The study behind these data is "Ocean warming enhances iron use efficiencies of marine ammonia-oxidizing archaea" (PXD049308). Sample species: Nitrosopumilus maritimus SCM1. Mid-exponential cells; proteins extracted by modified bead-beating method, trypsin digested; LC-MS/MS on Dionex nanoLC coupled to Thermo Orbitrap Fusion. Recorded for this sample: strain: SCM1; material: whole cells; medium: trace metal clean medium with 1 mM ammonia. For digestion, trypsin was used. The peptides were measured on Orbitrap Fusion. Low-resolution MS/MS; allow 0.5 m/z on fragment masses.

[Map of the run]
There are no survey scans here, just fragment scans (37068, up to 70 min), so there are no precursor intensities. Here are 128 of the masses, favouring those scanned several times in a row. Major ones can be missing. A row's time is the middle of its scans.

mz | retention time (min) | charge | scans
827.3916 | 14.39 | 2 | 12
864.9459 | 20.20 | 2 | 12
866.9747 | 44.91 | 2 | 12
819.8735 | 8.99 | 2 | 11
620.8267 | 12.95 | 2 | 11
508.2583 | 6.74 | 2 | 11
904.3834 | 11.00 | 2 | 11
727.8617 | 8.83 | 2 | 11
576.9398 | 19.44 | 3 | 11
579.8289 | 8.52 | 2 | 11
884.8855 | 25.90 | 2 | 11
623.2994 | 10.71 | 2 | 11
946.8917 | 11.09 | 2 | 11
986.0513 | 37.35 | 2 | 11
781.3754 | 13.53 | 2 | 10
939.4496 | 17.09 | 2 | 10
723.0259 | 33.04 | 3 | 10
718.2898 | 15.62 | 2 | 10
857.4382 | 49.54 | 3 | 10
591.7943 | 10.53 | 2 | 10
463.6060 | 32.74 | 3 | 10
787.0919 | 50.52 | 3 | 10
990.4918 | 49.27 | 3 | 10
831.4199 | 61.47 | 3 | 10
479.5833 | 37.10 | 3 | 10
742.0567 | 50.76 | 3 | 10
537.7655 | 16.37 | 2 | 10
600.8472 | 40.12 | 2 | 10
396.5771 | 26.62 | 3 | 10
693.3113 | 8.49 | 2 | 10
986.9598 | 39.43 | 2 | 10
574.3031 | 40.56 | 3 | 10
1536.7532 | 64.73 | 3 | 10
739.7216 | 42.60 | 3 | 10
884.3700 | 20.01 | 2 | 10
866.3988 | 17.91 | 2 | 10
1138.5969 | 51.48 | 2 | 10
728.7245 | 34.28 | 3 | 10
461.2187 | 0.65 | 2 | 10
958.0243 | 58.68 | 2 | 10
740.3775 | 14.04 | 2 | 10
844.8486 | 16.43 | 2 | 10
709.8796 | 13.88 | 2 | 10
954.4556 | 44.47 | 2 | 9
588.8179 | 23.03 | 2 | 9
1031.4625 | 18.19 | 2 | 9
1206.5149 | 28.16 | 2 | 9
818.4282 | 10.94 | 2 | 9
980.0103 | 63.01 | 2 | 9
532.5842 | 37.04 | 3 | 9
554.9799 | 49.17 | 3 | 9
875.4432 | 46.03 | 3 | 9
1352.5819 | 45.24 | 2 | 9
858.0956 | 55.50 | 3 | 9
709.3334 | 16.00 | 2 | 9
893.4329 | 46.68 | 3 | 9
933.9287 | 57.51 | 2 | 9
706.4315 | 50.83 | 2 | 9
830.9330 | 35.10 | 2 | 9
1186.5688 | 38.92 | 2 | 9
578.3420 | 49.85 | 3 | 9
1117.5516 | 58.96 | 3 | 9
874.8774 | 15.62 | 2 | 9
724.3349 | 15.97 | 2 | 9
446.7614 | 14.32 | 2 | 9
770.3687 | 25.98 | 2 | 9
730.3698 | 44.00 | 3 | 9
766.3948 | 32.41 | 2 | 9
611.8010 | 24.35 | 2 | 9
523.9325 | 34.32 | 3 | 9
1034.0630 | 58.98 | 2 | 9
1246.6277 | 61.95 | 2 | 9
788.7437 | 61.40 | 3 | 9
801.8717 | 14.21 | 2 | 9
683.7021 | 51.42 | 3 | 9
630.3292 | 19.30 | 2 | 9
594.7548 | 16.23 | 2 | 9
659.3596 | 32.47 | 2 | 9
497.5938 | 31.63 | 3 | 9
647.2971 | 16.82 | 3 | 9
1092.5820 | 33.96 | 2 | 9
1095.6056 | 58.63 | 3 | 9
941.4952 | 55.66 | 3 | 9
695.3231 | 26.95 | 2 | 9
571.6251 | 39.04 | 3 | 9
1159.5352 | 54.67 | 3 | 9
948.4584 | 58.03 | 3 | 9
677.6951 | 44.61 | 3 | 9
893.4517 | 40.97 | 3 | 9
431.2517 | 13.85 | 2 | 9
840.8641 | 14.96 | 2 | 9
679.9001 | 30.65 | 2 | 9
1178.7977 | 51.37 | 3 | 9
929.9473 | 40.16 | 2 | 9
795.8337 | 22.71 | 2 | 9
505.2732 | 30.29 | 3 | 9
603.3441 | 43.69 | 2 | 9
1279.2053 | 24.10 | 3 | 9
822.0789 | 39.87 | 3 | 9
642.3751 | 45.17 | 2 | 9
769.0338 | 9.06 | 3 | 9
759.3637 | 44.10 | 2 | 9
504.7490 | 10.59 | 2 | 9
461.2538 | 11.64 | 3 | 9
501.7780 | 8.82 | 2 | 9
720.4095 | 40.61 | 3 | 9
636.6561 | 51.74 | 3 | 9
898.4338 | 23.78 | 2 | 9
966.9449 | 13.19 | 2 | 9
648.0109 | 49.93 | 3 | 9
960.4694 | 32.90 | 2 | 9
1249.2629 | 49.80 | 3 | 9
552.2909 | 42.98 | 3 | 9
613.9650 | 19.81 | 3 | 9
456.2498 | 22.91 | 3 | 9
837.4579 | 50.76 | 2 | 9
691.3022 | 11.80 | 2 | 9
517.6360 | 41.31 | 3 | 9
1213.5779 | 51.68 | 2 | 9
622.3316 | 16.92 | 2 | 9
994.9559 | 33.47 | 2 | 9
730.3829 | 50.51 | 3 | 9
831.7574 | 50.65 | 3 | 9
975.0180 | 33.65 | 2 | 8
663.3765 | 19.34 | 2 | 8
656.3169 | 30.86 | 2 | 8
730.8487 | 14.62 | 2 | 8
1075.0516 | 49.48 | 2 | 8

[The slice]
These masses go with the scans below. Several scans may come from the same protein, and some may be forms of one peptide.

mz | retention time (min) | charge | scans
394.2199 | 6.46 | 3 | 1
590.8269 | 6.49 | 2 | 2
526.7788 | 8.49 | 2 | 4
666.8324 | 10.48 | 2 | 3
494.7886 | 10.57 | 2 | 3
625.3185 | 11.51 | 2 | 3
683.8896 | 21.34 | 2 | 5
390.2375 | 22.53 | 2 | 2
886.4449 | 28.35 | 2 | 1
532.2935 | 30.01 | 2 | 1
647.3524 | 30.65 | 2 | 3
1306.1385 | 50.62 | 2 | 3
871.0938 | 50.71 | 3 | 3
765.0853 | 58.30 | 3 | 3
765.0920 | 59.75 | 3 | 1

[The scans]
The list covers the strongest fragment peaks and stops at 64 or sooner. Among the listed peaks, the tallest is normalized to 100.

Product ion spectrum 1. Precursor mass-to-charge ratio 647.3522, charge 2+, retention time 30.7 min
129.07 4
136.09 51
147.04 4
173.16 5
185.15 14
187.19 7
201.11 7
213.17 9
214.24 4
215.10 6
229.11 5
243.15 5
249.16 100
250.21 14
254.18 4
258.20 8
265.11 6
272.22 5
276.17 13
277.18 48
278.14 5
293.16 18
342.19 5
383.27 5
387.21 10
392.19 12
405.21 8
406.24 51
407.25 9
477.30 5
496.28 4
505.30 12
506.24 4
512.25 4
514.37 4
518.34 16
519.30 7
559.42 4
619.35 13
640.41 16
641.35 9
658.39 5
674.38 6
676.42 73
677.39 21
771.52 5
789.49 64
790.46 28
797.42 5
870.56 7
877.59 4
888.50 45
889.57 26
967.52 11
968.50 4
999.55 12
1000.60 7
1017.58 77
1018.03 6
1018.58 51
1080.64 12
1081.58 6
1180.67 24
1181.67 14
Explained peaks:
| m/z | ion |
|---|---|
| 147.04 | y1 |
| 276.17 | y2 |
| 405.21 | y3 |
| 518.34 | y4 |
| 619.35 | y5 |
| 676.42 | y6 |
| 789.49 | y7 |
| 888.50 | y8 |
| 1017.58 | y9 |
| 1180.67 | y10 |
| 277.18 | b2 |
| 406.24 | b3 |
| 505.30 | b4 |
| 889.57 | b8 |
| 129.07 | y1-H2O |
| 258.20 | y2-H2O |
| 387.21 | y3-H2O |
| 658.39 | y6-H2O |
| 771.52 | y7-H2O |
| 870.56 | y8-H2O |
| 999.55 | y9-H2O |
| 249.16 | a2 |
| 477.30 | a4 |
| 136.09 | imm Y |
| 407.25 | b3 isotope |
| 506.24 | b4 isotope |
| 519.30 | y4 isotope |
| 677.39 | y6 isotope |
| 790.46 | y7 isotope |
| 1181.67 | y10 isotope |
Ranking:
#1 IYEVLGTLEEK, 99%
From: Transcriptional regulator, TrmB (Nmar_0114, A9A153)

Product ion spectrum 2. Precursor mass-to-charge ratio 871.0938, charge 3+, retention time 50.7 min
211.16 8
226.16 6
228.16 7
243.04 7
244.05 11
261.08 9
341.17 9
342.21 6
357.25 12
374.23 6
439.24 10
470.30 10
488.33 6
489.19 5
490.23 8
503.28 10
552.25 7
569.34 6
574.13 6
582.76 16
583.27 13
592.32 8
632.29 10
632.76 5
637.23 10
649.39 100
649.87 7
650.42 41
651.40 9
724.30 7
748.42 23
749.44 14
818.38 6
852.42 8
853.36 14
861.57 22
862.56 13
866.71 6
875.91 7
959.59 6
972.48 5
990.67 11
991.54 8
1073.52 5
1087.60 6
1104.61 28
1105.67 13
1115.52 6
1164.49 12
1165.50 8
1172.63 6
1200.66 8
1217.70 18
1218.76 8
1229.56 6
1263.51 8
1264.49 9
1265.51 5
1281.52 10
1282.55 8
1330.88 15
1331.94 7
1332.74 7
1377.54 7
Explained peaks:
| m/z | ion |
|---|---|
| 439.24 | y3 |
| 552.25 | y4 |
| 649.39 | y5 |
| 748.42 | y6 |
| 861.57 | y7 |
| 990.67 | y8 |
| 1104.61 | y9 |
| 1217.70 | y10 |
| 1330.88 | y11 |
| 261.08 | b2 |
| 490.23 | b4 |
| 637.23 | b5 |
| 724.30 | b6 |
| 853.36 | b7 |
| 1281.52 | b11 |
| 875.91 | b15++ |
| 972.48 | y8-H2O |
| 1200.66 | y10-NH3 |
| 243.04 | b2-H2O |
| 1164.49 | b10-H2O |
| 1263.51 | b11-H2O |
| 1264.49 | b11-NH3 |
| 1377.54 | b12-NH3 |
| 632.29 | b11-H2O++ or y5-NH3 |
| 749.44 | y6 isotope |
| 862.56 | y7 isotope |
| 991.54 | y8 isotope |
| 1105.67 | y9 isotope |
| 1165.50 | b10-H2O isotope |
| 1218.76 | y10 isotope |
| 1265.51 | b11-NH3 isotope |
| 1282.55 | b11 isotope |
| 1331.94 | y11 isotope |
Ranking:
#1 MENDFSENQSVILNELVPLYEK, 99%
From: Transcriptional regulator, TrmB (Nmar_0114, A9A153)

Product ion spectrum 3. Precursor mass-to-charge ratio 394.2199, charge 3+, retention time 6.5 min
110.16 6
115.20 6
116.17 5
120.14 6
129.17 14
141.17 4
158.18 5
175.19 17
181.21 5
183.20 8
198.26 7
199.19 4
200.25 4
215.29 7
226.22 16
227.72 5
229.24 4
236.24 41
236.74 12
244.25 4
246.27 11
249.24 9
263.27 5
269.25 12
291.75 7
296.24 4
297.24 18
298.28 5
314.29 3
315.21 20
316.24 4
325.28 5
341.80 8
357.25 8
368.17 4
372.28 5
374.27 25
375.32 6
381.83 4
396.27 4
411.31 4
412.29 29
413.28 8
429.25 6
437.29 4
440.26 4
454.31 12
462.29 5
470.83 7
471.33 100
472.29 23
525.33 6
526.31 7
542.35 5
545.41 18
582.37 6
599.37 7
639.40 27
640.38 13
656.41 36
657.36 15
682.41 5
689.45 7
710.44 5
Explained peaks:
| m/z | ion |
|---|---|
| 175.19 | y1 |
| 246.27 | y2 |
| 374.27 | y3 |
| 471.33 | y4 |
| 236.24 | y4++ |
| 542.35 | y5 |
| 599.37 | y6 |
| 656.41 | y7 |
| 315.21 | b3 |
| 412.29 | b4 |
| 582.37 | b6 |
| 639.40 | b7 |
| 710.44 | b8 |
| 357.25 | y3-NH3 |
| 454.31 | y4-NH3 |
| 183.20 | b2-NH3 |
| 297.24 | b3-H2O |
| 375.32 | y3 isotope |
| 413.28 | b4 isotope |
| 472.29 | y4 isotope |
| 640.38 | b7 isotope |
| 657.36 | y7 isotope |
Ranking:
#1 KADPLGGAPQAR, 99%
From: Small ribosomal subunit protein uS12 (rps12, A9A466)

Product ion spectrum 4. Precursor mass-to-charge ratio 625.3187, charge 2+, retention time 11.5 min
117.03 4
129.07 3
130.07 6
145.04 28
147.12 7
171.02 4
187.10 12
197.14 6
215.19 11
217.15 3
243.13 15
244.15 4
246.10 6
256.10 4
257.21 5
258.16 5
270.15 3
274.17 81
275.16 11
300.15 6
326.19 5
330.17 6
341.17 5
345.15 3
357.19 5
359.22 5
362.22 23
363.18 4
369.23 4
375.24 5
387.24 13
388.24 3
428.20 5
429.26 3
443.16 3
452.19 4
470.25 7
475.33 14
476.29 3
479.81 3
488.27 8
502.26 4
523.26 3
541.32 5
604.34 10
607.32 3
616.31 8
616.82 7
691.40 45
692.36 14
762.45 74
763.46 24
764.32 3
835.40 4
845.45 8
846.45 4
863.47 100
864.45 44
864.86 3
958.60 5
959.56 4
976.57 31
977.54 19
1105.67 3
Explained peaks:
| m/z | ion |
|---|---|
| 147.12 | y1 |
| 275.16 | y2 |
| 362.22 | y3 |
| 475.33 | y4 |
| 604.34 | y5 |
| 691.40 | y6 |
| 762.45 | y7 |
| 863.47 | y8 |
| 976.57 | y9 |
| 1105.67 | y10 |
| 145.04 | b2 |
| 274.17 | b3 |
| 387.24 | b4 |
| 488.27 | b5 |
| 130.07 | y1-NH3 |
| 257.21 | y2-H2O |
| 258.16 | y2-NH3 |
| 345.15 | y3-NH3 |
| 845.45 | y8-H2O |
| 958.60 | y9-H2O |
| 256.10 | b3-H2O |
| 369.23 | b4-H2O |
| 470.25 | b5-H2O |
| 541.32 | b6-H2O |
| 117.03 | a2 |
| 246.10 | a3 |
| 359.22 | a4 |
| 616.31 | precursor-H2O++ |
| 363.18 | y3 isotope |
| 388.24 | b4 isotope |
| 476.29 | y4 isotope |
| 692.36 | y6 isotope |
| 763.46 | y7 isotope |
| 864.45 | y8 isotope |
| 977.54 | y9 isotope |
Ranking:
#1 SGELTASELSQK, 99%
From: Transcriptional regulator, TrmB (Nmar_0114, A9A153)

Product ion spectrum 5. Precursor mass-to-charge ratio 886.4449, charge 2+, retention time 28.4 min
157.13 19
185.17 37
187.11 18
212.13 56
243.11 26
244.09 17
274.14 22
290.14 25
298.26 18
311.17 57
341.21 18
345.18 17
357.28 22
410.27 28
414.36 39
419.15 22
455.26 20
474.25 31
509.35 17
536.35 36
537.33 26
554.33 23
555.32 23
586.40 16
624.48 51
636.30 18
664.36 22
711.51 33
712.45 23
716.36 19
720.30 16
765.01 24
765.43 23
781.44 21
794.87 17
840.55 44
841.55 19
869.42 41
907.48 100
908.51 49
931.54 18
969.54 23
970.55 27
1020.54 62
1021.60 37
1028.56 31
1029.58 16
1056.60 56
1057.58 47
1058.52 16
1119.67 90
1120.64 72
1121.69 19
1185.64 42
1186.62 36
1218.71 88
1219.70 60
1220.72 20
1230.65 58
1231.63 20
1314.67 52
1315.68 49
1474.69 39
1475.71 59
Explained peaks:
| m/z | ion |
|---|---|
| 357.28 | y3 |
| 414.36 | y4 |
| 624.48 | y6 |
| 711.51 | y7 |
| 840.55 | y8 |
| 969.54 | y9 |
| 1056.60 | y10 |
| 1185.64 | y11 |
| 1314.67 | y12 |
| 1474.69 | y13 |
| 794.87 | y14++ |
| 185.17 | b2 |
| 298.26 | b3 |
| 716.36 | b6 |
| 243.11 | y2-NH3 |
| 509.35 | y5-H2O |
| 157.13 | a2 |
| 841.55 | y8 isotope |
| 1057.58 | y10 isotope |
| 1186.62 | y11 isotope |
| 1315.68 | y12 isotope |
Ranking:
#1 IAIC[Carbamidomethyl]EESEESPLGPIK, 99%
From: UPF0201 protein Nmar_1779 (Nmar_1779, A9A3X5)

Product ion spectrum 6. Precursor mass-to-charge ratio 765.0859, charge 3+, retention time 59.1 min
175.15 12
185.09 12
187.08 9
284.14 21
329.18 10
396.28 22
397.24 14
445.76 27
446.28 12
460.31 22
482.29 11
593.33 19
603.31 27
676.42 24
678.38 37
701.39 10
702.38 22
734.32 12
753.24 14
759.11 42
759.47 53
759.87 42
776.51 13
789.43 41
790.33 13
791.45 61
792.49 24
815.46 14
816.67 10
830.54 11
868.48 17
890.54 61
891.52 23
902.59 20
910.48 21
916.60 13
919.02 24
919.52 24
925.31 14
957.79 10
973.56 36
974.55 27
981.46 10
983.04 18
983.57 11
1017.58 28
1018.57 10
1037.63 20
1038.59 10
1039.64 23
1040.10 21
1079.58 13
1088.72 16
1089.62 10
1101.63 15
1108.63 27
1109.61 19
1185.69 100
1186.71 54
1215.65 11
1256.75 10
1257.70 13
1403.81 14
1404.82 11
Explained peaks:
| m/z | ion |
|---|---|
| 175.15 | y1 |
| 460.31 | y4 |
| 676.42 | y6 |
| 789.43 | y7 |
| 902.59 | y8 |
| 1017.58 | y9 |
| 1088.72 | y10 |
| 1185.69 | y11 |
| 593.33 | y11++ |
| 1256.75 | y12 |
| 1403.81 | y13 |
| 702.38 | y13++ |
| 678.38 | b7 |
| 791.45 | b8 |
| 396.28 | b8++ |
| 890.54 | b9 |
| 445.76 | b9++ |
| 1037.63 | b10 |
| 1108.63 | b11 |
| 603.31 | b12++ |
| 753.24 | b15++ |
| 759.47 | precursor-H2O+++ |
| 790.33 | y7 isotope |
| 792.49 | b8 isotope |
| 891.52 | b9 isotope |
| 1018.57 | y9 isotope |
| 1038.59 | b10 isotope |
| 1089.62 | y10 isotope |
| 1109.61 | b11 isotope |
| 1186.71 | y11 isotope |
| 1404.82 | y13 isotope |
Ranking:
#1 HGLLDAAIVFAPADIITDTAIR, 90%
From: Alcohol dehydrogenase GroES domain protein (Nmar_1193, A9A5T4)

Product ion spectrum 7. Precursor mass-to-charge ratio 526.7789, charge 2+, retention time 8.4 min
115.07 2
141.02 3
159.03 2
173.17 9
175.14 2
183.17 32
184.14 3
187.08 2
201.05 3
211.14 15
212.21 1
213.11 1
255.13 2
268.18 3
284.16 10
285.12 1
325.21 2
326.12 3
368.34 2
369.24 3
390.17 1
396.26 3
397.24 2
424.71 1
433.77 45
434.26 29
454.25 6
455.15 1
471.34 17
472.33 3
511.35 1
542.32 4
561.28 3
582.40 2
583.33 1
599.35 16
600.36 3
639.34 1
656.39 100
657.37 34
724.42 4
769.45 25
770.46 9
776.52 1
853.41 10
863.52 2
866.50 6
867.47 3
Compared with scan 3, the neutral mass is about 128.09 Da lighter. Shared peaks include scan 3's y1, y4, y5, y6 and y7. Moved by the same mass: that scan's b3 to 187.08 (b2 here), b4 to 284.16 (b3 here).
Explained peaks:
| m/z | ion |
|---|---|
| 175.14 | y1 |
| 471.34 | y4 |
| 542.32 | y5 |
| 599.35 | y6 |
| 656.39 | y7 |
| 769.45 | y8 |
| 866.50 | y9 |
| 433.77 | y9++ |
| 187.08 | b2 |
| 284.16 | b3 |
| 397.24 | b4 |
| 159.03 | a2 |
| 369.24 | a4 |
| 472.33 | y4 isotope |
| 600.36 | y6 isotope |
| 657.37 | y7 isotope |
| 770.46 | y8 isotope |
| 867.47 | y9 isotope |
Ranking:
#1 ADPLGGAPQAR, 99%
From: Small ribosomal subunit protein uS12 (rps12, A9A466)

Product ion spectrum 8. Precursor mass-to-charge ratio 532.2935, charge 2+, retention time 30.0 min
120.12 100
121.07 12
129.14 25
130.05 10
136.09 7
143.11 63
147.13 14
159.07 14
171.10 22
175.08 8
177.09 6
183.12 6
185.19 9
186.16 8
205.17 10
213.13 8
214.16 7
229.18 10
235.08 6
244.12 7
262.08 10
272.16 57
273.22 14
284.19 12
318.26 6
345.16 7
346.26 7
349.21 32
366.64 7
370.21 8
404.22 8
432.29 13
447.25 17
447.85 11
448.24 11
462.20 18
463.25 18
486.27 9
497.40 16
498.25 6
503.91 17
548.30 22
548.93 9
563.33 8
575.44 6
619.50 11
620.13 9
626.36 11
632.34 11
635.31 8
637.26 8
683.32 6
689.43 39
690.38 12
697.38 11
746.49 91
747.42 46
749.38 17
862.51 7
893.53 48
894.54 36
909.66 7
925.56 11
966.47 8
Explained peaks:
| m/z | ion |
|---|---|
| 147.13 | y1 |
| 262.08 | y2 |
| 349.21 | y3 |
| 462.20 | y4 |
| 575.44 | y5 |
| 632.34 | y6 |
| 689.43 | y7 |
| 345.16 | y7++ |
| 746.49 | y8 |
| 893.53 | y9 |
| 447.25 | y9++ |
| 503.91 | y10++ |
| 171.10 | b2 |
| 318.26 | b3 |
| 432.29 | b5 |
| 129.14 | y1-H2O |
| 244.12 | y2-H2O |
| 697.38 | b8-H2O |
| 143.11 | a2 |
| 404.22 | a5 |
| 120.12 | imm F |
| 690.38 | y7 isotope |
| 747.42 | y8 isotope |
Ranking:
#1 GLFGGGIISDK, 99%
From: Transcriptional regulator, TrmB (Nmar_0114, A9A153)

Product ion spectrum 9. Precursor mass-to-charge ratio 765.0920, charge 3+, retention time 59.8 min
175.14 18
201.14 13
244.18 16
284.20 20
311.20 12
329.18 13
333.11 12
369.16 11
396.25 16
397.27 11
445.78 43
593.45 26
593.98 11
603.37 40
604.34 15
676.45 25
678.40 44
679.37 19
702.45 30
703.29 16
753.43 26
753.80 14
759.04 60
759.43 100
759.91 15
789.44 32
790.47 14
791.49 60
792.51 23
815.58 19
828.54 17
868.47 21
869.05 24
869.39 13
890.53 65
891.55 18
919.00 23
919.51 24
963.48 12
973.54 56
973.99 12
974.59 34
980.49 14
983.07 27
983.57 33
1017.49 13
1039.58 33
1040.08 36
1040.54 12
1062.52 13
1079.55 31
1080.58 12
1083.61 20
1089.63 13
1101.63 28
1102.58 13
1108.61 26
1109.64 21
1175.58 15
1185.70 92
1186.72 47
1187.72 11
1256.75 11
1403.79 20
The same precursor as scan 6. The peaks in common include that scan's y6, y7, y9, y11, y11++, y12, y13 and y13++.
Explained peaks:
| m/z | ion |
|---|---|
| 175.14 | y1 |
| 676.45 | y6 |
| 789.44 | y7 |
| 1017.49 | y9 |
| 1185.70 | y11 |
| 593.45 | y11++ |
| 1256.75 | y12 |
| 1403.79 | y13 |
| 702.45 | y13++ |
| 678.40 | b7 |
| 791.49 | b8 |
| 396.25 | b8++ |
| 890.53 | b9 |
| 445.78 | b9++ |
| 1108.61 | b11 |
| 603.37 | b12++ |
| 759.43 | precursor-H2O+++ |
| 679.37 | b7 isotope |
| 790.47 | y7 isotope |
| 792.51 | b8 isotope |
| 891.55 | b9 isotope |
| 1109.64 | b11 isotope |
| 1186.72 | y11 isotope |
Ranking:
#1 HGLLDAAIVFAPADIITDTAIR, 90%
From: Alcohol dehydrogenase GroES domain protein (Nmar_1193, A9A5T4)

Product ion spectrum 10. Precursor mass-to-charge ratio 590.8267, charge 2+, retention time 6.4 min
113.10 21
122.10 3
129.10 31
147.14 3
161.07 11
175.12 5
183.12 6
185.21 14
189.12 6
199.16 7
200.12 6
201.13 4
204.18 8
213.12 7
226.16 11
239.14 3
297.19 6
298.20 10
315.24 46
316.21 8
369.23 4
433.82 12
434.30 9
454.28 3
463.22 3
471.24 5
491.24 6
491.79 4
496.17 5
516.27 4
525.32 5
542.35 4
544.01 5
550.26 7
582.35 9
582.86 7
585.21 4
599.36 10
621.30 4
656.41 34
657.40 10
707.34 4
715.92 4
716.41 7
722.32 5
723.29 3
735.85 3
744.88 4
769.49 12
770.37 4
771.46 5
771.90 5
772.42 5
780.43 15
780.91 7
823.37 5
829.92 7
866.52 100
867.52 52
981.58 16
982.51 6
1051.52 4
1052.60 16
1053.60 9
Same neutral mass as scan 3, at another charge and at about the same time. Recurring here: scan 3's b3, y1, y4, y5, y6 and y7.
Explained peaks:
| m/z | ion |
|---|---|
| 175.12 | y1 |
| 471.24 | y4 |
| 542.35 | y5 |
| 599.36 | y6 |
| 656.41 | y7 |
| 769.49 | y8 |
| 866.52 | y9 |
| 433.82 | y9++ |
| 981.58 | y10 |
| 1052.60 | y11 |
| 315.24 | b3 |
| 454.28 | y4-NH3 |
| 183.12 | b2-NH3 |
| 297.19 | b3-H2O |
| 298.20 | b3-NH3 |
| 621.30 | b7-H2O |
| 657.40 | y7 isotope |
| 770.37 | y8 isotope |
| 867.52 | y9 isotope |
| 982.51 | y10 isotope |
| 1053.60 | y11 isotope |
Ranking:
#1 KADPLGGAPQAR, 99%
From: Small ribosomal subunit protein uS12 (rps12, A9A466)

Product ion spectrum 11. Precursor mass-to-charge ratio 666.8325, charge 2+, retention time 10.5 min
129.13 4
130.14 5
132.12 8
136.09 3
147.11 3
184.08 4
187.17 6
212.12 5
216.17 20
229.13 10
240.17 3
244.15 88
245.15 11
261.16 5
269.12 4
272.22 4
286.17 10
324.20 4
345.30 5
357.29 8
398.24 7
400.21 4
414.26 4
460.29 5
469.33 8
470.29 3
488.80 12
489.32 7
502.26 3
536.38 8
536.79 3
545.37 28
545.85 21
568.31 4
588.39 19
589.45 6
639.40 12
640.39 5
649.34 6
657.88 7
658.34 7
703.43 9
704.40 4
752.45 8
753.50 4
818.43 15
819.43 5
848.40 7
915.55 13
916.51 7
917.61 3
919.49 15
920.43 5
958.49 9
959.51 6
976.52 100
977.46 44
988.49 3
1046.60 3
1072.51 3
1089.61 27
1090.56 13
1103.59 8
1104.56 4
Explained peaks:
| m/z | ion |
|---|---|
| 147.11 | y1 |
| 345.30 | y3 |
| 588.39 | y5 |
| 703.43 | y6 |
| 818.43 | y7 |
| 919.49 | y8 |
| 460.29 | y8++ |
| 976.52 | y9 |
| 488.80 | y9++ |
| 1089.61 | y10 |
| 545.37 | y10++ |
| 244.15 | b2 |
| 357.29 | b3 |
| 414.26 | b4 |
| 988.49 | b9 |
| 129.13 | y1-H2O |
| 130.14 | y1-NH3 |
| 958.49 | y9-H2O |
| 1072.51 | y10-NH3 |
| 536.38 | y10-H2O++ |
| 216.17 | a2 |
| 657.88 | precursor-H2O++ |
| 589.45 | y5 isotope |
| 704.40 | y6 isotope |
| 819.43 | y7 isotope |
| 920.43 | y8 isotope |
| 977.46 | y9 isotope |
| 1090.56 | y10 isotope |
Ranking:
#1 GWIGTDDSRPTK, 99%
From: Transcriptional regulator, TrmB (Nmar_0114, A9A153)

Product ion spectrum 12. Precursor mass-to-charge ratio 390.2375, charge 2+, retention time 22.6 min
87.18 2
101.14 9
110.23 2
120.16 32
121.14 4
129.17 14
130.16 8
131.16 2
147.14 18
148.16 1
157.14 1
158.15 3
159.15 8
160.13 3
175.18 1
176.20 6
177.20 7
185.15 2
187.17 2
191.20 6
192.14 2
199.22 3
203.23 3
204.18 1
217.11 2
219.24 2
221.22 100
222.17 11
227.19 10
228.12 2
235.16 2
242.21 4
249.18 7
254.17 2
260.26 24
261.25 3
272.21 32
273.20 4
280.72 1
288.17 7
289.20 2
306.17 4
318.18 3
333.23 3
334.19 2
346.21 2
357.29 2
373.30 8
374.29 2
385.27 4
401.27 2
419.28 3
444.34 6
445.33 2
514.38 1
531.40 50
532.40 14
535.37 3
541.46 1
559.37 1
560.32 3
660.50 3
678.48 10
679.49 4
Explained peaks:
| m/z | ion |
|---|---|
| 147.14 | y1 |
| 260.26 | y2 |
| 373.30 | y3 |
| 444.34 | y4 |
| 531.40 | y5 |
| 678.48 | y6 |
| 249.18 | b2 |
| 129.17 | y1-H2O |
| 242.21 | y2-H2O |
| 660.50 | y6-H2O |
| 318.18 | b3-H2O |
| 221.22 | a2 |
| 120.16 | imm F |
| 374.29 | y3 isotope |
| 445.33 | y4 isotope |
| 532.40 | y5 isotope |
| 679.49 | y6 isotope |
Ranking:
#1 TFSALLK, 99%
From: Transcriptional regulator, TrmB (Nmar_0114, A9A153)

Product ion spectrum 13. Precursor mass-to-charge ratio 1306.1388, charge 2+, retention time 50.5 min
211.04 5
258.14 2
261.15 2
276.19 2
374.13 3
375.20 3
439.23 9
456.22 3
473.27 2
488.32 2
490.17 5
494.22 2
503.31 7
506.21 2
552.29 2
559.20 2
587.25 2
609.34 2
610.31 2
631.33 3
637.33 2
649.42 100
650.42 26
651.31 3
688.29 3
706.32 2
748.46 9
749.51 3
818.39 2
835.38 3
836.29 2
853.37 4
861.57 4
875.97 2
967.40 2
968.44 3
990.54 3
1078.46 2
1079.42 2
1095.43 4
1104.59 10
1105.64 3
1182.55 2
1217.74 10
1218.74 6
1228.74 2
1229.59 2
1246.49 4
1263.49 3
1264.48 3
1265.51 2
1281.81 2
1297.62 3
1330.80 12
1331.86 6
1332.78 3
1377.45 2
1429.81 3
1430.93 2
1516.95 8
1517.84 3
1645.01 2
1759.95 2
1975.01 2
Same neutral mass as scan 2, at another charge and at about the same time. Shared peaks include that scan's y4, y5, y6, y7, y8, y9, y10 and y11.
Explained peaks:
| m/z | ion |
|---|---|
| 276.19 | y2 |
| 439.23 | y3 |
| 552.29 | y4 |
| 649.42 | y5 |
| 748.46 | y6 |
| 861.57 | y7 |
| 990.54 | y8 |
| 1104.59 | y9 |
| 1217.74 | y10 |
| 1330.80 | y11 |
| 1429.81 | y12 |
| 1516.95 | y13 |
| 1645.01 | y14 |
| 261.15 | b2 |
| 375.20 | b3 |
| 490.17 | b4 |
| 637.33 | b5 |
| 853.37 | b7 |
| 967.40 | b8 |
| 1095.43 | b9 |
| 1182.55 | b10 |
| 258.14 | y2-H2O |
| 631.33 | y5-H2O |
| 473.27 | b4-NH3 |
| 706.32 | b6-H2O |
| 835.38 | b7-H2O |
| 1078.46 | b9-NH3 |
| 1263.49 | b11-H2O |
| 609.34 | a5 |
| 650.42 | y5 isotope |
| 749.51 | y6 isotope |
| 1079.42 | b9-NH3 isotope |
| 1105.64 | y9 isotope |
| 1218.74 | y10 isotope |
| 1331.86 | y11 isotope |
| 1430.93 | y12 isotope |
| 1517.84 | y13 isotope |
Ranking:
#1 MENDFSENQSVILNELVPLYEK, 99%
From: Transcriptional regulator, TrmB (Nmar_0114, A9A153)

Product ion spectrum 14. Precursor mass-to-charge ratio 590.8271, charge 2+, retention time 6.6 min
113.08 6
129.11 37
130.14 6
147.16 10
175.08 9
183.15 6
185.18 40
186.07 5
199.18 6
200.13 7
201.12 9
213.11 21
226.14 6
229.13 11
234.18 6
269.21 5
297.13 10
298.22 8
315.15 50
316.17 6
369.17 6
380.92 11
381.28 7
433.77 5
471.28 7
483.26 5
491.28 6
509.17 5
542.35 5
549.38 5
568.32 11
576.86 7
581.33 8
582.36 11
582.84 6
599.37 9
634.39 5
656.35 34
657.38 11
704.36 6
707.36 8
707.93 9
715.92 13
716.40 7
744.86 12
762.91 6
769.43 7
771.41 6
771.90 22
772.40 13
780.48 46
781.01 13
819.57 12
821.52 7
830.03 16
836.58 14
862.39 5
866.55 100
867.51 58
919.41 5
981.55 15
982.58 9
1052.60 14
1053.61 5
The same precursor as scan 10 and at about the same time. Recurring here: that scan's y5, y6, y7, y8, y9, y9++, y10 and y11.
Explained peaks:
| m/z | ion |
|---|---|
| 175.08 | y1 |
| 471.28 | y4 |
| 542.35 | y5 |
| 599.37 | y6 |
| 656.35 | y7 |
| 769.43 | y8 |
| 866.55 | y9 |
| 433.77 | y9++ |
| 981.55 | y10 |
| 491.28 | y10++ |
| 1052.60 | y11 |
| 200.13 | b2 |
| 315.15 | b3 |
| 229.13 | y2-NH3 |
| 581.33 | y6-H2O |
| 183.15 | b2-NH3 |
| 297.13 | b3-H2O |
| 657.38 | y7 isotope |
| 867.51 | y9 isotope |
| 982.58 | y10 isotope |
| 1053.61 | y11 isotope |
Ranking:
#1 KADPLGGAPQAR, 99%
From: Small ribosomal subunit protein uS12 (rps12, A9A466)

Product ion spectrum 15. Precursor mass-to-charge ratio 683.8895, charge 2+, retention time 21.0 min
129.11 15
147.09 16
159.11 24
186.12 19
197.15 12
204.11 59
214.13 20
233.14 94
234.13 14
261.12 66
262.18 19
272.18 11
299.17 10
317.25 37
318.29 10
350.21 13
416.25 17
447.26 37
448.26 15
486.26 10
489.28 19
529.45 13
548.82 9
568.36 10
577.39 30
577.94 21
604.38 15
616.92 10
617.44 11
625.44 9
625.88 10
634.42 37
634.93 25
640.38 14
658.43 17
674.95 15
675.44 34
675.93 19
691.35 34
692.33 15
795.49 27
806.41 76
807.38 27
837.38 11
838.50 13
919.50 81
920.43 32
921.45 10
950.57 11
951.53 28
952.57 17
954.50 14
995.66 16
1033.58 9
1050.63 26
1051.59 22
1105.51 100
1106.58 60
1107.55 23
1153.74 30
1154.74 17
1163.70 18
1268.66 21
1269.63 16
Explained peaks:
| m/z | ion |
|---|---|
| 147.09 | y1 |
| 204.11 | y2 |
| 317.25 | y3 |
| 416.25 | y4 |
| 529.45 | y5 |
| 658.43 | y6 |
| 795.49 | y7 |
| 995.66 | y9 |
| 548.82 | y10++ |
| 1153.74 | y11 |
| 577.39 | y11++ |
| 634.42 | y12++ |
| 214.13 | b2 |
| 838.50 | b8 |
| 951.53 | b9 |
| 1050.63 | b10 |
| 1163.70 | b11 |
| 129.11 | y1-H2O |
| 299.17 | y3-H2O |
| 640.38 | y6-H2O |
| 197.15 | b2-NH3 |
| 691.35 | b7-H2O |
| 1033.58 | b10-NH3 |
| 186.12 | a2 or y2-H2O |
| 674.95 | precursor-H2O++ |
| 952.57 | b9 isotope |
| 1051.59 | b10 isotope |
| 1154.74 | y11 isotope |
Ranking:
#1 VNGTSLHELVIGK, 99%
From: Small ribosomal subunit protein uS12 (rps12, A9A466)

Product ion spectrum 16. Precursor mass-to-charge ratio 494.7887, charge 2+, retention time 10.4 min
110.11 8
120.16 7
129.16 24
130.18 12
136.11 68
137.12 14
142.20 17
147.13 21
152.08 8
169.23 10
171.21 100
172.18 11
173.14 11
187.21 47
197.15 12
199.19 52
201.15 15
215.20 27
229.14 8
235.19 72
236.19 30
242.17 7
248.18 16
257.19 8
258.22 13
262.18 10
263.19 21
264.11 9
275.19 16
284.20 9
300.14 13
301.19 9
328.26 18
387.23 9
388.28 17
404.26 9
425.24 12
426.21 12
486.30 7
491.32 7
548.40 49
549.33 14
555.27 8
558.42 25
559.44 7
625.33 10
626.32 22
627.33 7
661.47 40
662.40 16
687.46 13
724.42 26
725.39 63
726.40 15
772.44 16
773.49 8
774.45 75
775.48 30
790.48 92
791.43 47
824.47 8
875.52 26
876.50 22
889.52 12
Explained peaks:
| m/z | ion |
|---|---|
| 147.13 | y1 |
| 248.18 | y2 |
| 404.26 | y4 |
| 491.32 | y5 |
| 548.40 | y6 |
| 661.47 | y7 |
| 790.48 | y8 |
| 889.52 | y9 |
| 199.19 | b2 |
| 328.26 | b3 |
| 129.16 | y1-H2O |
| 772.44 | y8-H2O |
| 824.47 | b9-H2O |
| 171.21 | a2 |
| 549.33 | y6 isotope |
| 662.40 | y7 isotope |
| 791.43 | y8 isotope |
Ranking:
#1 VVEIGSGVTK, 99%
From: Alcohol dehydrogenase GroES domain protein (Nmar_1193, A9A5T4)

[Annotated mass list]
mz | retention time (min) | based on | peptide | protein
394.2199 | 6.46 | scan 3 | KADPLGGAPQAR | rps12
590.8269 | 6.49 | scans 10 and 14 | KADPLGGAPQAR | rps12
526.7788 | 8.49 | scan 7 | ADPLGGAPQAR | rps12
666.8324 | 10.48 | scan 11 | GWIGTDDSRPTK | Transcriptional regulator, TrmB (A9A153)
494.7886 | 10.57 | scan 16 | VVEIGSGVTK | Alcohol dehydrogenase GroES domain protein (A9A5T4)
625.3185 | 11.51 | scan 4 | SGELTASELSQK | Transcriptional regulator, TrmB (A9A153)
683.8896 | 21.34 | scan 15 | VNGTSLHELVIGK | rps12
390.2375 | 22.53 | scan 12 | TFSALLK | Transcriptional regulator, TrmB (A9A153)
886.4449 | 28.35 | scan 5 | IAIC[Carbamidomethyl]EESEESPLGPIK | UPF0201 protein Nmar_1779 (A9A3X5)
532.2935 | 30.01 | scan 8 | GLFGGGIISDK | Transcriptional regulator, TrmB (A9A153)
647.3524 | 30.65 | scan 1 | IYEVLGTLEEK | Transcriptional regulator, TrmB (A9A153)
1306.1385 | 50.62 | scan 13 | MENDFSENQSVILNELVPLYEK | Transcriptional regulator, TrmB (A9A153)
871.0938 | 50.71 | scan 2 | MENDFSENQSVILNELVPLYEK | Transcriptional regulator, TrmB (A9A153)
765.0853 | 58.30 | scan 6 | HGLLDAAIVFAPADIITDTAIR | Alcohol dehydrogenase GroES domain protein (A9A5T4)
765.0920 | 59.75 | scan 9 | HGLLDAAIVFAPADIITDTAIR | Alcohol dehydrogenase GroES domain protein (A9A5T4)

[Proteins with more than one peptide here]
- Scans 1, 2, 4, 8, 11, 12 and 13: 6 peptides of Transcriptional regulator, TrmB (Nmar_0114, A9A153). These scans cover residues 23-41, 49-71, 88-109 and 198-208 of its 255 residues.
- Scans 3, 7, 10, 14 and 15: 3 peptides of Small ribosomal subunit protein uS12 (rps12, A9A466). These scans cover residues 38-49 and 127-139 of its 145 residues.
- Scans 6, 9 and 16: 2 peptides of Alcohol dehydrogenase GroES domain protein (Nmar_1193, A9A5T4). These scans cover residues 78-87 and 241-262 of its 344 residues.